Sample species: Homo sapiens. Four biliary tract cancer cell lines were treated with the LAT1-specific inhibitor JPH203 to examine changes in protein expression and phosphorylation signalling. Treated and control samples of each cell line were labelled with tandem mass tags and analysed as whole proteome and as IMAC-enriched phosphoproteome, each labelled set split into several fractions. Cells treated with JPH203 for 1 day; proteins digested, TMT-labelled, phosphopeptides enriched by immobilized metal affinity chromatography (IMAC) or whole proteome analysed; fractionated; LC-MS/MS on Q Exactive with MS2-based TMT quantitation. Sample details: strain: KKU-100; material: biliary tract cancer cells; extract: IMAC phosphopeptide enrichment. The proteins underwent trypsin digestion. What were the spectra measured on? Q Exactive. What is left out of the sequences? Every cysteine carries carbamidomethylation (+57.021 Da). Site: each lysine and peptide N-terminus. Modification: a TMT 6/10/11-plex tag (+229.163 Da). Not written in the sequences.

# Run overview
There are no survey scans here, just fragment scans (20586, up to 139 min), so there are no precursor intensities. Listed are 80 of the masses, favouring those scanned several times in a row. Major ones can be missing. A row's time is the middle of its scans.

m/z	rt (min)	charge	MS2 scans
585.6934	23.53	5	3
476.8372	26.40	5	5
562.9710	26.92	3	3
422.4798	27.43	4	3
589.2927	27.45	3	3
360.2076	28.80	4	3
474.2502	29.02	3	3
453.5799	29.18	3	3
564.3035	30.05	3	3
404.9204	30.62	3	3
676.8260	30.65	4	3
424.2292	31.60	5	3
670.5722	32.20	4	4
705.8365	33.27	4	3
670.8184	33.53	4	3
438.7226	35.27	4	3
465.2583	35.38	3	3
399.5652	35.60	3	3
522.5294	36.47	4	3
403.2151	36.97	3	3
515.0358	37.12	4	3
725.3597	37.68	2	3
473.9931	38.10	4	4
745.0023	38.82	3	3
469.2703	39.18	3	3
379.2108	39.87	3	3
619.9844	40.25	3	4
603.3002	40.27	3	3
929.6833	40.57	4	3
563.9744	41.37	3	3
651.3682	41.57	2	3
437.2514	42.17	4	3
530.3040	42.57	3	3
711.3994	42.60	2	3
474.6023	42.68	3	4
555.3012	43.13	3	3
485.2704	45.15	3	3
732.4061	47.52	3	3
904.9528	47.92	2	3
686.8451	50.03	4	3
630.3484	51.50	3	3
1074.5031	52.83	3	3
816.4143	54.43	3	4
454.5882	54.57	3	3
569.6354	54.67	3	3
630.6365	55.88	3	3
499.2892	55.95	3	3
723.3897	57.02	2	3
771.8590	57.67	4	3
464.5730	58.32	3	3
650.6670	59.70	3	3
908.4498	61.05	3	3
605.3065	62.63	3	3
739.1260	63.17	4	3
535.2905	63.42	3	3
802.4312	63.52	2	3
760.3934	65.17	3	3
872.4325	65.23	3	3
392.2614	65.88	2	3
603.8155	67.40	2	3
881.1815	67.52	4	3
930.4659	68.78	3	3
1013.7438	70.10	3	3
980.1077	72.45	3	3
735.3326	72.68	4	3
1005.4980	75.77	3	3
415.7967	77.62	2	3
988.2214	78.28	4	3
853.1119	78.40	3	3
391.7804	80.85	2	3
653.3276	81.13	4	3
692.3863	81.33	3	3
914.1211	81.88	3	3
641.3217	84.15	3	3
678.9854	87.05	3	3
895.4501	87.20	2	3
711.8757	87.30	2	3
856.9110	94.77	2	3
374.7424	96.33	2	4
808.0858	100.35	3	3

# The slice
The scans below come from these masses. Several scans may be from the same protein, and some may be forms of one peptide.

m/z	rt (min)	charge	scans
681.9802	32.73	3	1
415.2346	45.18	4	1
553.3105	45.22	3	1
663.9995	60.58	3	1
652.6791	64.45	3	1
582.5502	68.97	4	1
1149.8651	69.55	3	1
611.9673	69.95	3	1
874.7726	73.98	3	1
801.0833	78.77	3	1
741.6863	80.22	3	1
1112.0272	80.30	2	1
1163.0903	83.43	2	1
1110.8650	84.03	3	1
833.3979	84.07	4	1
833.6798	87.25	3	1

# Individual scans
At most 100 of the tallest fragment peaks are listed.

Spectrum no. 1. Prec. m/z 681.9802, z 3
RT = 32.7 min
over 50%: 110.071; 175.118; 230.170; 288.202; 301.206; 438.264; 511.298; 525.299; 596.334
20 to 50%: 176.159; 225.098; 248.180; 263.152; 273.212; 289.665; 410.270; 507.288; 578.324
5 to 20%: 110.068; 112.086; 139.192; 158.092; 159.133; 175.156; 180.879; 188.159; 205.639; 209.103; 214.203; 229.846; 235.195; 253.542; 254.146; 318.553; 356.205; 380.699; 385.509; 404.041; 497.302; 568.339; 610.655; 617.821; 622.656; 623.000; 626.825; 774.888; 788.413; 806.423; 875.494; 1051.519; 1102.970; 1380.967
Peak annotations: 175.118 = y1, 110.071 = imm H, 230.170 = whole tag, 596.334 = b4, 301.206 = b1, 511.298 = y5-H3PO4, 438.264 = b2, 288.202 = y2, 525.299 = b3, 273.212 = a1, 410.270 = a2, 289.665 = b4-H2O^2, 263.152 = b3^2, 507.288 = b3-H2O, 225.098 = internal HS, 578.324 = b4-H2O, 254.146 = b3-H2O^2, 112.086 = imm R-NH3, 158.092 = y1-NH3, 568.339 = a4, 497.302 = a3
Candidate: AHSAPS(+79.97)SGTSSRPGS(+79.97)IR [25%] or AHSAPSSGTS(+79.97)SRPGS(+79.97)IR [20%] or AHSAPSS(+79.97)GTSSRPGS(+79.97)IR [15%] or AHSAPSSGTSS(+79.97)RPGS(+79.97)IR [15%]
The doubt is over which residue is modified.
Protein: Kinesin-like protein KIFC3 (KIFC3, Q9BVG8), if the peptide is right

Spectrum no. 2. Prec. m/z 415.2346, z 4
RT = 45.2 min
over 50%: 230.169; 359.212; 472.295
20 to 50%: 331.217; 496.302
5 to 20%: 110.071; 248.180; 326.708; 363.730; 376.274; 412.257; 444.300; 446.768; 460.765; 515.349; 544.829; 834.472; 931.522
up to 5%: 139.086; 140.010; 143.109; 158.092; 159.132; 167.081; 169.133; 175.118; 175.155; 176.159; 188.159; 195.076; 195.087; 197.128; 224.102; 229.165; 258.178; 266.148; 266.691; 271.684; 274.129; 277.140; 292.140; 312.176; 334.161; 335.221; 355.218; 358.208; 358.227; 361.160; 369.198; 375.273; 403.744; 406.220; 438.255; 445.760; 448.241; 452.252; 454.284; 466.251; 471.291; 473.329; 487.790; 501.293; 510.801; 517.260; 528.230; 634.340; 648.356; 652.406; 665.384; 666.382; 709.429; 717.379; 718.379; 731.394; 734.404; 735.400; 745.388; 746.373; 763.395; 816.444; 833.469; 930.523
Peak annotations: 359.212 = b1, 472.295 = b2, 230.169 = whole tag, 331.217 = a1, 496.302 = y7-H3PO4^2, 412.257 = y5^2, 444.300 = a2, 376.274 = y1, 446.768 = y6-H3PO4^2, 544.829 = y8-H3PO4^2, 110.071 = imm H, 363.730 = y4^2, 515.349 = y2-NH3, 326.708 = y3-NH3^2, 403.744 = y5-NH3^2, 709.429 = y4-NH3, 169.133 = internal PV-CO, 335.221 = y3^2, 652.406 = y3-NH3, 448.241 = internal PGHR, 195.087 = internal GH, 454.284 = b2-H2O, 197.128 = internal PV, 292.140 = internal PGH, 355.218 = y4-NH3^2, 258.178 = y2-NH3^2, 266.691 = y2^2
Candidate: ELPVS(+79.97)PGHRK [99%]
Protein: Nuclear factor erythroid 2-related factor 2 (NFE2L2, Q16236)

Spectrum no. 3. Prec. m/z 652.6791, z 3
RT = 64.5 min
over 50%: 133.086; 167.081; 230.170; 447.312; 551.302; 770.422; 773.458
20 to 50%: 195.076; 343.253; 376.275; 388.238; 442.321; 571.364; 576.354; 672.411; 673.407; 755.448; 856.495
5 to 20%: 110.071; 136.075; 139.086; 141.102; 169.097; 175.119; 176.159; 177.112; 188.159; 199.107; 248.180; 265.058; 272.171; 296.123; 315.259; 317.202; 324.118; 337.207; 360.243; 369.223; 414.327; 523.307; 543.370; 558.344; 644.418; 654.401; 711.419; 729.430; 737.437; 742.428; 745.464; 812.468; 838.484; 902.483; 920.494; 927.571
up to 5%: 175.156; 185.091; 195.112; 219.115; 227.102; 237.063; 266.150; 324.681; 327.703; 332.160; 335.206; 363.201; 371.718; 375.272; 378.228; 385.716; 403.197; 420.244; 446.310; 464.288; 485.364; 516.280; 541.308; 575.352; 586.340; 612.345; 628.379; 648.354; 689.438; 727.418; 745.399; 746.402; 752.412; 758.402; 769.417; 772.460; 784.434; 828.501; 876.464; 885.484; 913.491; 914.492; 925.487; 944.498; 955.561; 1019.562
Peak annotations: 447.312 = y2, 230.170 = whole tag, 773.458 = b5, 376.275 = y1, 755.448 = b5-H2O, 576.354 = y3, 571.364 = b3, 673.407 = y4, 442.321 = b2, 343.253 = b1, 672.411 = b4, 856.495 = b6-CH4SO, 920.494 = b6, 558.344 = y3-H2O, 265.058 = internal PS(+79.97), 315.259 = a1, 654.401 = b4-H2O, 745.464 = a5, 742.428 = y5-H3PO4, 902.483 = b6-H2O, 414.327 = a2, 337.207 = y4^2, 543.370 = a3, 199.107 = internal PE-CO, 644.418 = a4, 237.063 = internal PS(+79.97)-CO, 955.561 = b7-CH4SO, 371.718 = y5-H3PO4^2, 420.244 = y6-H3PO4^2, 227.102 = internal PE, 1019.562 = b7, 758.402 = y12-H3PO4^2
Candidate: LVETTM(+15.99)VPS(+79.97)PEAK [99%]
Protein: Nuclear factor erythroid 2-related factor 2 (NFE2L2, Q16236)

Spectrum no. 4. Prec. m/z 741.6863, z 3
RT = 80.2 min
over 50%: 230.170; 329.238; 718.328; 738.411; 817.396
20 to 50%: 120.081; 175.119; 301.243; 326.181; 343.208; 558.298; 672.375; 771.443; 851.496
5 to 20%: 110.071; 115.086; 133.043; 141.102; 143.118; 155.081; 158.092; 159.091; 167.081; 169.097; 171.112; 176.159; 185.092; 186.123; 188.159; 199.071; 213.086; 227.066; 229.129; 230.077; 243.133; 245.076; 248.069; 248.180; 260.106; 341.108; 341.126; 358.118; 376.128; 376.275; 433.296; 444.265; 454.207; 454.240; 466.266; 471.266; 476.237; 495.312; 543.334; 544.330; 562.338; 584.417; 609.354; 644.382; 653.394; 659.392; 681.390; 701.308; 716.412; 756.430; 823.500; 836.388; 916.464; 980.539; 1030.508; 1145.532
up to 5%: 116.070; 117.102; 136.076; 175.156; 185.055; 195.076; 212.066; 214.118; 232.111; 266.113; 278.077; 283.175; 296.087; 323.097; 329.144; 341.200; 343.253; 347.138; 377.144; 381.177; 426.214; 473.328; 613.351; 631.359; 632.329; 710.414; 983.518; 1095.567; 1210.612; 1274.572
Peak annotations: 329.238 = b1, 230.170 = whole tag, 738.411 = b5-H3PO4, 817.396 = y7, 718.328 = y6, 301.243 = a1, 326.181 = y3-NH3, 175.119 = y1, 343.208 = y3, 558.298 = y5, 851.496 = b6-H3PO4, 681.390 = b4-H3PO4, 143.118 = internal GL-CO, 495.312 = b3-H3PO4, 169.097 = internal PA, 230.077 = internal DN, 227.066 = internal ED-H2O, 186.123 = internal NV-CO, 229.129 = y2-NH3, 158.092 = y1-NH3, 133.043 = imm C(cam), 260.106 = internal VC, 1030.508 = y9, 141.102 = internal PA-CO, 454.240 = y4-NH3, 358.118 = internal CSQ-H2O, 916.464 = y8, 376.128 = internal CSQ, 471.266 = y4, 980.539 = b7-H3PO4, 243.133 = internal LE, 836.388 = b5, 1145.532 = y10, 171.112 = internal GL, 701.308 = y6-NH3, 159.091 = imm W, 248.069 = internal CS, 245.076 = internal ED, 1095.567 = b8-H3PO4, 214.118 = internal NV, 232.111 = internal VC-CO, 329.144 = internal DNV, 1274.572 = y11, 347.138 = internal VCS
Candidate: VPS(+79.97)WGLEDNVVCSQPAR [99%]
Protein: Tax1-binding protein 1 (TAX1BP1, Q86VP1)

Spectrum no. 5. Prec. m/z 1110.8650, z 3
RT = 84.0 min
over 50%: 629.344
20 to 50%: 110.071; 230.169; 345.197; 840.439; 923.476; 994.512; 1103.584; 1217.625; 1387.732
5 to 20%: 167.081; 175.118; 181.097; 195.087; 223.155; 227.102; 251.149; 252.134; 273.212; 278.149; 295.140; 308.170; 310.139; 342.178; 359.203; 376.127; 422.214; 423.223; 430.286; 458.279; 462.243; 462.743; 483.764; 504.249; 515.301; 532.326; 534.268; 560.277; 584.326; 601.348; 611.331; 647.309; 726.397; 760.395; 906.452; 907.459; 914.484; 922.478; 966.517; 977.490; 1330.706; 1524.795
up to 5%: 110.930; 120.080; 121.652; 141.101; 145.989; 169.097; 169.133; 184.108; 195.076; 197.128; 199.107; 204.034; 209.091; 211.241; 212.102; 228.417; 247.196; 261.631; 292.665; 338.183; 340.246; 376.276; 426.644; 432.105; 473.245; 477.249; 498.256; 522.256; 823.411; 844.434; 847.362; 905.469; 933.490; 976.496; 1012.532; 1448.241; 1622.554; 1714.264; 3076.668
Peak annotations: 629.344 = b4, 1103.584 = y10, 923.476 = b7-H3PO4, 994.512 = b8-H3PO4, 110.071 = imm H, 345.197 = b1, 1387.732 = y13, 230.169 = whole tag, 1217.625 = y11, 840.439 = b6, 601.348 = a4, 515.301 = b3, 458.279 = b2, 907.459 = y8, 647.309 = y6, 359.203 = y3, 760.395 = y7, 726.397 = b5, 342.178 = y3-NH3, 308.170 = internal LHG, 195.087 = internal HG, 227.102 = internal PE, 175.118 = y1, 430.286 = a2, 560.277 = y5, 376.127 = internal PPT(+79.97), 1330.706 = y12, 534.268 = internal PELHG, 422.214 = internal HGIN, 223.155 = internal LH-CO, 611.331 = b4-H2O, 251.149 = internal LH, 1524.795 = y14, 184.108 = internal NP-CO, 169.133 = internal PV-CO, 209.091 = internal PE-H2O, 823.411 = b6-NH3, 212.102 = internal NP, 169.097 = internal AP, 199.107 = internal PE-CO, 473.245 = y4, 120.080 = imm F, 197.128 = internal PV, 141.101 = internal AP-CO
Candidate: DLGNPNT(+79.97)APPT(+79.97)PELHGINPVFLSSNPSR [99%]
Protein: Polyhomeotic-like protein 1 (PHC1, P78364)

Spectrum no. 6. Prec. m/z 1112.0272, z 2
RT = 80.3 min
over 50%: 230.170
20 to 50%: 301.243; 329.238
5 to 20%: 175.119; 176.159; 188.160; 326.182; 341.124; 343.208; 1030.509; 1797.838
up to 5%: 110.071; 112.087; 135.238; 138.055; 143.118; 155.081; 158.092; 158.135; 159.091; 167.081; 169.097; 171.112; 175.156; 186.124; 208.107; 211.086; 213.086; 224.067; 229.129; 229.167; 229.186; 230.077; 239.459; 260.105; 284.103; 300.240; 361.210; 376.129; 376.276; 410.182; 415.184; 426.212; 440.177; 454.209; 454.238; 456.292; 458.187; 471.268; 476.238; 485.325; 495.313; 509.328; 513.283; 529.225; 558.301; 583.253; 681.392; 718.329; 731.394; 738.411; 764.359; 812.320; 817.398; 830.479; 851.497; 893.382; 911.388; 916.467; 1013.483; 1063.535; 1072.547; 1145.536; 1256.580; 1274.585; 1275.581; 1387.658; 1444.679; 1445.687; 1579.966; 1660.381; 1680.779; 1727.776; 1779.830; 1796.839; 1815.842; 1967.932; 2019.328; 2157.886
The same neutral mass as scan 4, at another charge and at about the same time. The peaks in common include that scan's y4, y5, y6, y7, y8, y9, y10 and y11.
Peak annotations: 230.170 = whole tag, 301.243 = a1, 329.238 = b1, 1030.509 = y9, 326.182 = y3-NH3, 175.119 = y1, 343.208 = y3, 718.329 = y6, 817.398 = y7, 495.313 = b3-H3PO4, 1145.536 = y10, 169.097 = internal PA, 159.091 = imm W, 1796.839 = y16-H3PO4, 158.092 = y1-NH3, 558.301 = y5, 1275.581 = y11 13C, 1274.585 = y11, 738.411 = b5-H3PO4, 471.268 = y4, 229.129 = y2-NH3, 143.118 = internal GL-CO, 454.238 = y4-NH3, 916.467 = y8, 1444.679 = y13, 260.105 = internal VC, 171.112 = internal GL, 1013.483 = y9-NH3, 376.129 = internal CSQ, 1387.658 = y12, 230.077 = internal DN, 112.087 = imm R-NH3, 851.497 = b6-H3PO4, 415.184 = internal GLED, 681.392 = b4-H3PO4, 458.187 = internal EDNV
Candidate: VPS(+79.97)WGLEDNVVCSQPAR [99%]
Protein: Tax1-binding protein 1 (TAX1BP1, Q86VP1)

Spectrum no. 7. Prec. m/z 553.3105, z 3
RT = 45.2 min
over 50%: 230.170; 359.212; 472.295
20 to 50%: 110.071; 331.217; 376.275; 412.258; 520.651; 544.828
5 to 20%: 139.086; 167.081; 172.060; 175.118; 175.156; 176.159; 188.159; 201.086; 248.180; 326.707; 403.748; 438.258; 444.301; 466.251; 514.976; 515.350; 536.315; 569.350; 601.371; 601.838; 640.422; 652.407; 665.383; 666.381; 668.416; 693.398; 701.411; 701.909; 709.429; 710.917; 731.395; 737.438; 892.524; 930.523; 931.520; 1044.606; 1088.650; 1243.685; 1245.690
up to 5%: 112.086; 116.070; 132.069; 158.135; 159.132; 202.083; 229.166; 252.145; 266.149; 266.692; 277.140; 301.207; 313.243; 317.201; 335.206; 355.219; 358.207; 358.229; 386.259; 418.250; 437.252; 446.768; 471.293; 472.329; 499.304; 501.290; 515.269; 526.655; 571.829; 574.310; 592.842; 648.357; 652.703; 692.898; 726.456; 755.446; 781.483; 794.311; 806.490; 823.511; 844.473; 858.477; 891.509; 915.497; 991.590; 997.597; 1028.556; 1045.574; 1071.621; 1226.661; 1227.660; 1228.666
Same neutral mass as scan 2, at another charge and at about the same time. Recurring here: that scan's b1, b2, y1, y2^2 and y5^2.
Peak annotations: 230.170 = whole tag, 359.212 = b1, 472.295 = b2, 376.275 = y1, 412.258 = y5^2, 110.071 = imm H, 544.828 = y8-H3PO4^2, 331.217 = a1, 520.651 = p-H3PO4^3, 444.301 = a2, 1088.650 = y8-H3PO4, 403.748 = y5-NH3^2, 515.350 = y2-NH3, 569.350 = b3, 737.438 = b5-H3PO4, 326.707 = y3-NH3^2, 709.429 = y4-NH3, 601.371 = y9-H3PO4^2, 668.416 = b4, 640.422 = a4, 652.407 = y3-NH3, 892.524 = y6-H3PO4, 446.768 = y6-H3PO4^2, 891.509 = b7-H3PO4, 991.590 = y7-H3PO4, 823.511 = y5, 592.842 = b9-H3PO4^2, 355.219 = y4-NH3^2, 112.086 = imm R-NH3, 726.456 = y4, 266.692 = y2^2
Candidate: ELPVS(+79.97)PGHRK [99%]
Protein: Nuclear factor erythroid 2-related factor 2 (NFE2L2, Q16236)

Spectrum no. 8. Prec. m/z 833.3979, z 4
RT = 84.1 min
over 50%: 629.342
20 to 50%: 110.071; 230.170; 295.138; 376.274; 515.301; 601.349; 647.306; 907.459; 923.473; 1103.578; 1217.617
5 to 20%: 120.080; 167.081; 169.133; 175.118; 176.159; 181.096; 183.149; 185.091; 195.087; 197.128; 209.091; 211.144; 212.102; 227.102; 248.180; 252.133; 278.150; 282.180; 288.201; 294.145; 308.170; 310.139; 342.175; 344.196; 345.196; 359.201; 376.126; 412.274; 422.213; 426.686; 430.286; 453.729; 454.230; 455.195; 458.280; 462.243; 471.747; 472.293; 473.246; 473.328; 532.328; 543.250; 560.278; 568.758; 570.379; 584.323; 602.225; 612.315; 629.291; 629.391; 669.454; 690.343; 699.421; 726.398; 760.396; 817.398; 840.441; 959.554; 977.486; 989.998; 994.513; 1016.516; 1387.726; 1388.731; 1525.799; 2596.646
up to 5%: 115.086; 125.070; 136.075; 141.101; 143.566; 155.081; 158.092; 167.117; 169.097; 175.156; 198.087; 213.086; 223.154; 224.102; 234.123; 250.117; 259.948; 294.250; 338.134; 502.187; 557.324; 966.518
Same neutral mass as scan 5, at another charge and at about the same time. Recurring here: that scan's y4, y5, y6, y7, y8, y10, y11 and y13.
Peak annotations: 629.342 = b4, 515.301 = b3, 907.459 = y8, 230.170 = whole tag, 110.071 = imm H, 601.349 = a4, 923.473 = b7-H3PO4, 1103.578 = y10, 647.306 = y6, 1217.617 = y11, 120.080 = imm F, 345.196 = b1, 760.396 = y7, 376.126 = internal PPT(+79.97), 175.118 = y1, 840.441 = b6, 560.278 = y5, 994.513 = b8-H3PO4, 169.133 = internal PV-CO, 458.280 = b2, 342.175 = y3-NH3, 212.102 = internal NP, 430.286 = a2, 197.128 = internal PV, 1388.731 = y13 13C, 629.291 = y6-H2O, 167.081 = internal PS-H2O, 185.091 = internal PS, 1387.726 = y13, 454.230 = y8^2, 209.091 = internal PE-H2O, 726.398 = b5, 308.170 = internal LHG, 473.246 = y4, 359.201 = y3, 344.196 = internal PVF, 227.102 = internal PE, 422.213 = internal HGIN, 543.250 = y5-NH3, 612.315 = b4-NH3, 195.087 = internal HG, 169.097 = internal AP, 158.092 = y1-NH3, 141.101 = internal AP-CO
Candidate: DLGNPNT(+79.97)APPT(+79.97)PELHGINPVFLSSNPSR [99%]
Protein: Polyhomeotic-like protein 1 (PHC1, P78364)

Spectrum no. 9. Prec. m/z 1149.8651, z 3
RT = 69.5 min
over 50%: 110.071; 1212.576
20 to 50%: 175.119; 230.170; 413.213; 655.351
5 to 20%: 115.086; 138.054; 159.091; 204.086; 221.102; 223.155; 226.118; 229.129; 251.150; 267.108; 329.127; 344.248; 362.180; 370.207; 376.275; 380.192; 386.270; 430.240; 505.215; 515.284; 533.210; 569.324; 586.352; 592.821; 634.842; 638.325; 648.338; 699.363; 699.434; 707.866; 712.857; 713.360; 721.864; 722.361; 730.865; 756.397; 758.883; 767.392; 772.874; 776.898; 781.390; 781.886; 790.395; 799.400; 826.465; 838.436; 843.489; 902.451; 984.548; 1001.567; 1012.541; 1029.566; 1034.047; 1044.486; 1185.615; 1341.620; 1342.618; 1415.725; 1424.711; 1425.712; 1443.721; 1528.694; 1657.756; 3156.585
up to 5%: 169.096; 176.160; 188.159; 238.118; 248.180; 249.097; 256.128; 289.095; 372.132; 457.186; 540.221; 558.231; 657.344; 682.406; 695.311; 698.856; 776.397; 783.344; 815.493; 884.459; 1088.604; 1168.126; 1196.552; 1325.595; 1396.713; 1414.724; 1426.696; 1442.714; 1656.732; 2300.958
Peak annotations: 110.071 = imm H, 1212.576 = y11, 655.351 = y6, 413.213 = y4-NH3, 230.170 = whole tag, 175.119 = y1, 430.240 = y4, 1029.566 = b7, 1001.567 = a7, 362.180 = internal EHL-H2O, 159.091 = imm W, 386.270 = b1, 756.397 = y7, 226.118 = internal PQ, 586.352 = b3, 380.192 = internal EHL, 223.155 = internal HL-CO, 1342.618 = y12 13C, 569.324 = b3-NH3, 267.108 = internal EH, 1443.721 = b11-H3PO4 13C, 722.361 = b11-H3PO4^2 13C, 329.127 = internal PAC, 790.395 = b12-H3PO4^2, 721.864 = b11-H3PO4^2, 1341.620 = y12, 251.150 = internal HL, 638.325 = y6-NH3, 843.489 = b6, 1185.615 = b9-H3PO4, 229.129 = y2-NH3, 826.465 = b6-NH3, 699.434 = b4, 515.284 = b7^2, 1044.486 = y9, 1012.541 = b7-NH3, 457.186 = internal PACQ, 1442.714 = b11-H3PO4, 884.459 = y8, 169.096 = internal PA, 1656.732 = y14, 256.128 = internal PSA, 682.406 = b4-NH3, 238.118 = internal PSA-H2O, 249.097 = internal EH-H2O, 558.231 = internal PACQT, 657.344 = b10-H3PO4^2, 815.493 = a6, 1325.595 = y23-H3PO4^2, 289.095 = internal CQ
Candidate: RAELGSWS(+79.97)SQEHLEWEPACQTPQPSAR with an M+1 precursor [60%] or RAELGSWSS(+79.97)QEHLEWEPACQTPQPSAR with an M+1 precursor [40%]
The doubt is over which residue is modified.
Protein: Kinesin-like protein KIFC3 (KIFC3, Q9BVG8)

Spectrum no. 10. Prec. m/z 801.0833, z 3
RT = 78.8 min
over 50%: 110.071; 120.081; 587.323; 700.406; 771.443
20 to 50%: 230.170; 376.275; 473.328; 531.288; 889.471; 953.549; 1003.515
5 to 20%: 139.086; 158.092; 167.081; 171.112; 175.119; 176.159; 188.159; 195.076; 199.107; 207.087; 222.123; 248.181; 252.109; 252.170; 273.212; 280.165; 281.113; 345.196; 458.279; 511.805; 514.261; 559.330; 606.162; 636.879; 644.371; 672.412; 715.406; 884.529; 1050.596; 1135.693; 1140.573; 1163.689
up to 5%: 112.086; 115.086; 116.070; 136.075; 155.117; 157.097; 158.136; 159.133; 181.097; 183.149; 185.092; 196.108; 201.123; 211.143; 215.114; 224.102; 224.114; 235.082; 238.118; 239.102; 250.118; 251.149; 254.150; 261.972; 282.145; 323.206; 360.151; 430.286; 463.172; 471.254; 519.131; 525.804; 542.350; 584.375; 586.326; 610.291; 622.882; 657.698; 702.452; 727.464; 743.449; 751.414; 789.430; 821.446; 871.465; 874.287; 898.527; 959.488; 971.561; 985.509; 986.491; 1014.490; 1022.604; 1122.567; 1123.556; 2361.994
Peak annotations: 110.071 = imm H, 771.443 = b5, 587.323 = b3, 700.406 = b4, 1003.515 = y10, 230.170 = whole tag, 889.471 = y9, 531.288 = y5, 953.549 = b7-H3PO4, 345.196 = b1, 1140.573 = y11, 458.279 = b2, 252.109 = internal HN, 1163.689 = b9-H3PO4, 514.261 = y5-NH3, 175.119 = y1, 1050.596 = b8-H3PO4, 715.406 = y7, 672.412 = a4, 644.371 = y6, 559.330 = a3, 158.092 = y1-NH3, 199.107 = internal PT, 884.529 = b6, 171.112 = internal PT-CO, 112.086 = imm R-NH3, 1123.556 = y11-NH3, 183.149 = internal PI-CO, 871.465 = y9-H2O, 215.114 = y2-NH3, 181.097 = internal PT-H2O, 430.286 = a2, 986.491 = y10-NH3, 360.151 = internal NSSA, 751.414 = b12-H3PO4^2, 251.149 = internal IH, 985.509 = y10-H2O, 1122.567 = y11-H2O, 211.143 = internal PI, 224.114 = internal HN-CO, 743.449 = a5
Candidate: DLELALS(+79.97)PIHNSSALPTTGR [99%]
Protein: Serine/threonine-protein kinase greatwall (MASTL, Q96GX5)

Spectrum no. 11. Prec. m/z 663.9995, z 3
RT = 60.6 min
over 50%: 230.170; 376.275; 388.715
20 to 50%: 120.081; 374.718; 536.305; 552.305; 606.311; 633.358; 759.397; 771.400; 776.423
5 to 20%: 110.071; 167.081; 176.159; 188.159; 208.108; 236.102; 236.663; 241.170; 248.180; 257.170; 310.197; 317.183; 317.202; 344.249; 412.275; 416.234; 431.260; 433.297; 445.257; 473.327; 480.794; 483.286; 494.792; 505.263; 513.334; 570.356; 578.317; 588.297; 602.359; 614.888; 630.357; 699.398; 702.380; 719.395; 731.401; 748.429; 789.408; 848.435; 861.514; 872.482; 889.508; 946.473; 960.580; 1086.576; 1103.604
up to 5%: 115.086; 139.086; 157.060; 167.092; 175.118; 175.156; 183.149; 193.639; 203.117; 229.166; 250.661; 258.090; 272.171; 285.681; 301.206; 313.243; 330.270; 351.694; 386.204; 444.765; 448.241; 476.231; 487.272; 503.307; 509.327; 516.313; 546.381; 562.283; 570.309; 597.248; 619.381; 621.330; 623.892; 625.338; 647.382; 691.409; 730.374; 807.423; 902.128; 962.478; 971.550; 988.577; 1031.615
Peak annotations: 230.170 = whole tag, 376.275 = y1, 388.715 = b4^2, 633.358 = y3, 536.305 = y2, 552.305 = b7^2, 759.397 = b4-NH3, 776.423 = b4, 120.081 = imm F, 1103.604 = b7, 872.482 = b5-NH3, 889.508 = b5, 630.357 = b3-NH3, 445.257 = b5^2, 483.286 = b2-NH3, 748.429 = a4, 317.183 = y3^2, 960.580 = a6, 702.380 = y4-H3PO4, 861.514 = a5, 1086.576 = b7-NH3, 789.408 = y5-H3PO4, 494.792 = b6^2, 250.661 = b2^2, 647.382 = b3, 988.577 = b6, 619.381 = a3, 351.694 = y4-H3PO4^2, 193.639 = b1^2, 971.550 = b6-NH3, 258.090 = internal PC
Candidate: RNFELVDSS(+79.97)PCK [95%]
Protein: Serine/threonine-protein kinase greatwall (MASTL, Q96GX5)

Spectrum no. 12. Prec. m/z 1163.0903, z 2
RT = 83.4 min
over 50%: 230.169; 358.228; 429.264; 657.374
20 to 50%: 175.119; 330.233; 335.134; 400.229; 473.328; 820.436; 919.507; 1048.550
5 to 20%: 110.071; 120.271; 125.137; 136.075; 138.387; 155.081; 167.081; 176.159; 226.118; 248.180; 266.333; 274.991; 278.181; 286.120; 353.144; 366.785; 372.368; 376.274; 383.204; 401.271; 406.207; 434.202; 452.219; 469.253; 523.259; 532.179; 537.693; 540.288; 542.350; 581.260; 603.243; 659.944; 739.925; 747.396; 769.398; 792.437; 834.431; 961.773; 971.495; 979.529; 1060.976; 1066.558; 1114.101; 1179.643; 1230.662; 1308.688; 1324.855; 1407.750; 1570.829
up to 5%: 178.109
Peak annotations: 657.374 = b4, 358.228 = b1, 429.264 = b2, 230.169 = whole tag, 400.229 = y3, 1048.550 = b7, 820.436 = b5, 330.233 = a1, 175.119 = y1, 919.507 = b6, 542.350 = b3, 1179.643 = y11-H3PO4, 401.271 = a2, 1066.558 = y10-H3PO4, 226.118 = internal PQ, 979.529 = y9-H3PO4, 540.288 = y5-H3PO4, 1570.829 = y14-H3PO4, 1407.750 = y13-H3PO4, 1308.688 = y12-H3PO4, 1114.101 = p-H3PO4^2, 136.075 = imm Y, 383.204 = y3-NH3, 769.398 = y7-H3PO4, 792.437 = a5, 469.253 = y4-H3PO4, 1230.662 = b9-H2O
Candidate: QALDYVELSPLTQAS(+79.97)PQR [99%]
Protein: TRIO and F-actin-binding protein (TRIOBP, Q9H2D6)

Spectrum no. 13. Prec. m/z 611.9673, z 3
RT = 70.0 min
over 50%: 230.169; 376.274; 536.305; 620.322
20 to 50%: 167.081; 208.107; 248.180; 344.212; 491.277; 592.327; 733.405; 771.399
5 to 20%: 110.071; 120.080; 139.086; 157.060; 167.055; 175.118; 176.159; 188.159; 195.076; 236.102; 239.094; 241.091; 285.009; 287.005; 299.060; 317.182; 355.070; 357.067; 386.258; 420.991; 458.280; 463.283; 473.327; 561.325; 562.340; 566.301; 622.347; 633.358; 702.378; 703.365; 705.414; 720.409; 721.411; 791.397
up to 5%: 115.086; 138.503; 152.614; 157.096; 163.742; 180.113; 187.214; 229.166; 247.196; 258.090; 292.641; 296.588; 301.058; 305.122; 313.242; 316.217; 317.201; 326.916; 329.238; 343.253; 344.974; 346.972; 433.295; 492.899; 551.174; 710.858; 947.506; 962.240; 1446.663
Against scan 11, this peptide measures about 156.10 Da lighter. Recurring here: scan 11's y1, y2, y3 and y3^2. Shifted by that mass: scan 11's b3 to 491.277 (b2 here), b4 to 620.322 (b3 here), b5 to 733.405 (b4 here), b7 to 947.506 (b6 here).
Peak annotations: 620.322 = b3, 230.169 = whole tag, 376.274 = y1, 536.305 = y2, 733.405 = b4, 491.277 = b2, 344.212 = b1, 592.327 = a3, 463.283 = a2, 120.080 = imm F, 633.358 = y3, 317.182 = y3^2, 705.414 = a4, 702.378 = y4-H3PO4, 316.217 = a1, 947.506 = b6, 258.090 = internal PC
Candidate: NFELVDSS(+79.97)PCK [75%] or NFELVDS(+79.97)SPCK [20%]
The doubt is over which residue is modified.
Protein: Serine/threonine-protein kinase greatwall (MASTL, Q96GX5)

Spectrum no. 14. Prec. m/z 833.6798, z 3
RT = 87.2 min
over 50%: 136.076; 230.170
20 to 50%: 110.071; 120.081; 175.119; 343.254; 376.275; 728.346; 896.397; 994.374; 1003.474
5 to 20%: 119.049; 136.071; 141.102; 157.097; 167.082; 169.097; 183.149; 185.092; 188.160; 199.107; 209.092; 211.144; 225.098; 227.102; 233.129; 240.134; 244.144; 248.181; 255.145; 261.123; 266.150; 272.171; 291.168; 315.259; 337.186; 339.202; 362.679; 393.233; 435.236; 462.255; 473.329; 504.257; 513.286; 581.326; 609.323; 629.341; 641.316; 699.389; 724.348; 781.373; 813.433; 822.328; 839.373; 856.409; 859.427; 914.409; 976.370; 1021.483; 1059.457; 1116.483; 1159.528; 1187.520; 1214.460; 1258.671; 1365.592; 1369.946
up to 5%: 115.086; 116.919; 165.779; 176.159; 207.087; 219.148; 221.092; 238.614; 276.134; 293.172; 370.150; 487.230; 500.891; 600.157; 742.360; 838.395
Peak annotations: 136.076 = imm Y, 230.170 = whole tag, 896.397 = b6-H3PO4, 120.081 = imm F, 1003.474 = y8-H3PO4, 994.374 = b6, 728.346 = y6-H3PO4, 175.119 = y1, 110.071 = imm H, 724.348 = b4-H3PO4, 609.323 = b3-H3PO4, 393.233 = b1, 272.171 = y2, 504.257 = y4-H3PO4, 641.316 = y5-H3PO4, 856.409 = y7-H3PO4, 1116.483 = b8-H3PO4, 435.236 = y3, 1187.520 = b9-H3PO4, 462.255 = b2-H3PO4, 225.098 = internal SH, 781.373 = b5-H3PO4, 1214.460 = b8, 976.370 = b6-H2O, 261.123 = internal YP, 255.145 = y2-NH3, 233.129 = internal YP-CO, 822.328 = b4, 1059.457 = b7-H3PO4, 370.150 = y5^2, 221.092 = internal YG, 276.134 = internal FQ, 207.087 = internal SH-H2O
Candidate: YS(+79.97)FDGDYGALFQSHS(+79.97)YPR [99%]
Protein: Leucine-rich repeat and fibronectin type III domain-containing protein 1 (LRFN1, Q9P244)

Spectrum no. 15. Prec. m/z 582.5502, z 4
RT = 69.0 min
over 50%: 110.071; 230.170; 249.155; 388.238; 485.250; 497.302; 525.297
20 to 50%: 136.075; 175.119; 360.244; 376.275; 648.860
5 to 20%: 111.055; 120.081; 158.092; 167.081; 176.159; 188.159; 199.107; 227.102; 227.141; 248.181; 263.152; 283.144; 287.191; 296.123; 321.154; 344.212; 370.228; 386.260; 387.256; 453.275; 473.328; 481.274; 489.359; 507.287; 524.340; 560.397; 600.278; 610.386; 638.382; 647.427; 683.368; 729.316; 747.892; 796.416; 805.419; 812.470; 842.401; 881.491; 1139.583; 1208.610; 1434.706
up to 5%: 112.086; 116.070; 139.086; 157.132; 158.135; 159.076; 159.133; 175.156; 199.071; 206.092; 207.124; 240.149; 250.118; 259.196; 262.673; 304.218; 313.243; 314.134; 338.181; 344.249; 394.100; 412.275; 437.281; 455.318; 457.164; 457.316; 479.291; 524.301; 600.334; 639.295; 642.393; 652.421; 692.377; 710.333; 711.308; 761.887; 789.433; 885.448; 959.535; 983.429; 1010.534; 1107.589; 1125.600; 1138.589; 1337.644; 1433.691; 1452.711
Peak annotations: 525.297 = b3, 388.238 = b2, 110.071 = imm H, 497.302 = a3, 230.170 = whole tag, 485.250 = y3, 360.244 = a2, 175.119 = y1, 648.860 = y8^2, 136.075 = imm Y, 287.191 = b1, 120.081 = imm F, 600.278 = y4, 638.382 = b4, 199.107 = internal PE-CO, 263.152 = b3^2, 370.228 = b2-H2O, 610.386 = a4, 796.416 = y11-H3PO4^2, 842.401 = y6, 227.102 = internal PE, 812.470 = internal PKLED, 158.092 = y1-NH3, 321.154 = y2-NH3, 747.892 = y10-H3PO4^2, 683.368 = y9-H3PO4^2, 729.316 = y5, 507.287 = b3-H2O, 600.334 = y7^2, 338.181 = y2, 455.318 = internal PK, 711.308 = y5-H2O, 959.535 = internal PKLEDF, 259.196 = a1, 112.086 = imm R-NH3, 394.100 = internal PES(+79.97)
Candidate: GTHLPES(+79.97)PKLEDFYR [99%]
Protein: Bromodomain and PHD finger-containing protein 3 (BRPF3, Q9ULD4)

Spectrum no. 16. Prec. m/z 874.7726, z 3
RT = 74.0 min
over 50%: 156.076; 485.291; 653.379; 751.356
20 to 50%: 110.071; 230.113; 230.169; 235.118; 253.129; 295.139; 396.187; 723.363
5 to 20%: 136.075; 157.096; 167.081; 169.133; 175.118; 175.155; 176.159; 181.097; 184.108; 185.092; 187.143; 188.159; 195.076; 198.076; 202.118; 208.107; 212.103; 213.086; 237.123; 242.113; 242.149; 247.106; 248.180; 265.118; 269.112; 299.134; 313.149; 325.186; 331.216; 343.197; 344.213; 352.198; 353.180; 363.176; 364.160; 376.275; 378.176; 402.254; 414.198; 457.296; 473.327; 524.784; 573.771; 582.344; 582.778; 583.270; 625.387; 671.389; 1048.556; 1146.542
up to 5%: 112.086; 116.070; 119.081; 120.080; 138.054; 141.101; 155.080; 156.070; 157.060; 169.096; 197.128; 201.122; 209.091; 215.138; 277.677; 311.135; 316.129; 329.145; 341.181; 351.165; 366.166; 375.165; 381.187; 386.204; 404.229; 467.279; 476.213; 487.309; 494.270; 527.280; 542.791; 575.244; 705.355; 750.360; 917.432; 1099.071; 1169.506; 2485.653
Peak annotations: 751.356 = b5, 485.291 = b3-H3PO4, 156.076 = y1, 653.379 = b5-H3PO4, 230.169 = whole tag, 253.129 = y2, 110.071 = imm H, 235.118 = y2-H2O, 723.363 = a5, 230.113 = internal QT, 295.139 = internal PSQ-H2O, 185.092 = internal PS, 364.160 = y3-NH3, 331.216 = b1, 414.198 = internal PSQT, 212.103 = internal QT-H2O, 583.270 = b3, 313.149 = internal PSQ, 167.081 = internal PS-H2O, 136.075 = imm Y, 582.344 = b4-H3PO4, 402.254 = b2, 157.096 = internal PS-CO, 237.123 = internal TY-CO, 363.176 = y3-H2O, 343.197 = internal QTL, 202.118 = internal QT-CO, 1146.542 = y21^2, 353.180 = internal PAPS, 187.143 = internal TL-CO, 242.149 = internal QI, 247.106 = internal TY-H2O, 325.186 = internal QTL-H2O, 265.118 = internal TY, 215.138 = internal TL, 201.122 = internal IS, 366.166 = internal TYT, 197.128 = internal TL-H2O, 917.432 = b7-H2O, 169.096 = internal PA, 527.280 = internal PSQTL, 141.101 = internal PA-CO, 494.270 = y4, 381.187 = y3
Candidate: TAT(+79.97)PAPSQTLISSATYTQIQPH [90%]
Protein: Polyhomeotic-like protein 1 (PHC1, P78364)

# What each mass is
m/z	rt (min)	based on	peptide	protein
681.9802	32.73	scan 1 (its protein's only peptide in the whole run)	AHSAPS(+79.97)SGTSSRPGS(+79.97)IR (only a guess)	KIFC3, if the peptide is right (rests on one peptide)
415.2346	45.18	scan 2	ELPVS(+79.97)PGHRK	NFE2L2
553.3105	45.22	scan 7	ELPVS(+79.97)PGHRK	NFE2L2
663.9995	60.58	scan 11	RNFELVDSS(+79.97)PCK	MASTL
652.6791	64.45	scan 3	LVETTM(+15.99)VPS(+79.97)PEAK	NFE2L2
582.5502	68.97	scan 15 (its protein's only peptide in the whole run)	GTHLPES(+79.97)PKLEDFYR	BRPF3 (rests on one peptide)
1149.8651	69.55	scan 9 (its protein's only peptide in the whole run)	RAELGSWS(+79.97)SQEHLEWEPACQTPQPSAR with an M+1 precursor (site uncertain)	KIFC3 (rests on one peptide)
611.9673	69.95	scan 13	NFELVDSS(+79.97)PCK (site uncertain)	MASTL
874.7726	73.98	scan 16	TAT(+79.97)PAPSQTLISSATYTQIQPH	PHC1
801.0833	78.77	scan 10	DLELALS(+79.97)PIHNSSALPTTGR	MASTL
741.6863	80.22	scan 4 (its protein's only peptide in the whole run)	VPS(+79.97)WGLEDNVVCSQPAR	TAX1BP1 (rests on one peptide)
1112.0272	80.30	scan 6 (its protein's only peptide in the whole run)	VPS(+79.97)WGLEDNVVCSQPAR	TAX1BP1 (rests on one peptide)
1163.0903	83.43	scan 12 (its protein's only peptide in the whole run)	QALDYVELSPLTQAS(+79.97)PQR	TRIOBP (rests on one peptide)
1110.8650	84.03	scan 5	DLGNPNT(+79.97)APPT(+79.97)PELHGINPVFLSSNPSR	PHC1
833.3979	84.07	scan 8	DLGNPNT(+79.97)APPT(+79.97)PELHGINPVFLSSNPSR	PHC1
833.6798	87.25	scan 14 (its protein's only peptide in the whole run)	YS(+79.97)FDGDYGALFQSHS(+79.97)YPR	LRFN1 (rests on one peptide)

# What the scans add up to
- Scans 2, 3 and 7: 2 peptides of Nuclear factor erythroid 2-related factor 2 (NFE2L2, Q16236). These scans cover residues 207-219 and 429-438 of its 605 residues.
- Scans 5, 8 and 16: 2 peptides of Polyhomeotic-like protein 1 (PHC1, P78364). These scans cover residues 356-377 and 912-939 of its 1004 residues.
- Scans 10, 11 and 13: 3 peptides of Serine/threonine-protein kinase greatwall (MASTL, Q96GX5). These scans cover residues 364-383 and 445-456 of its 879 residues.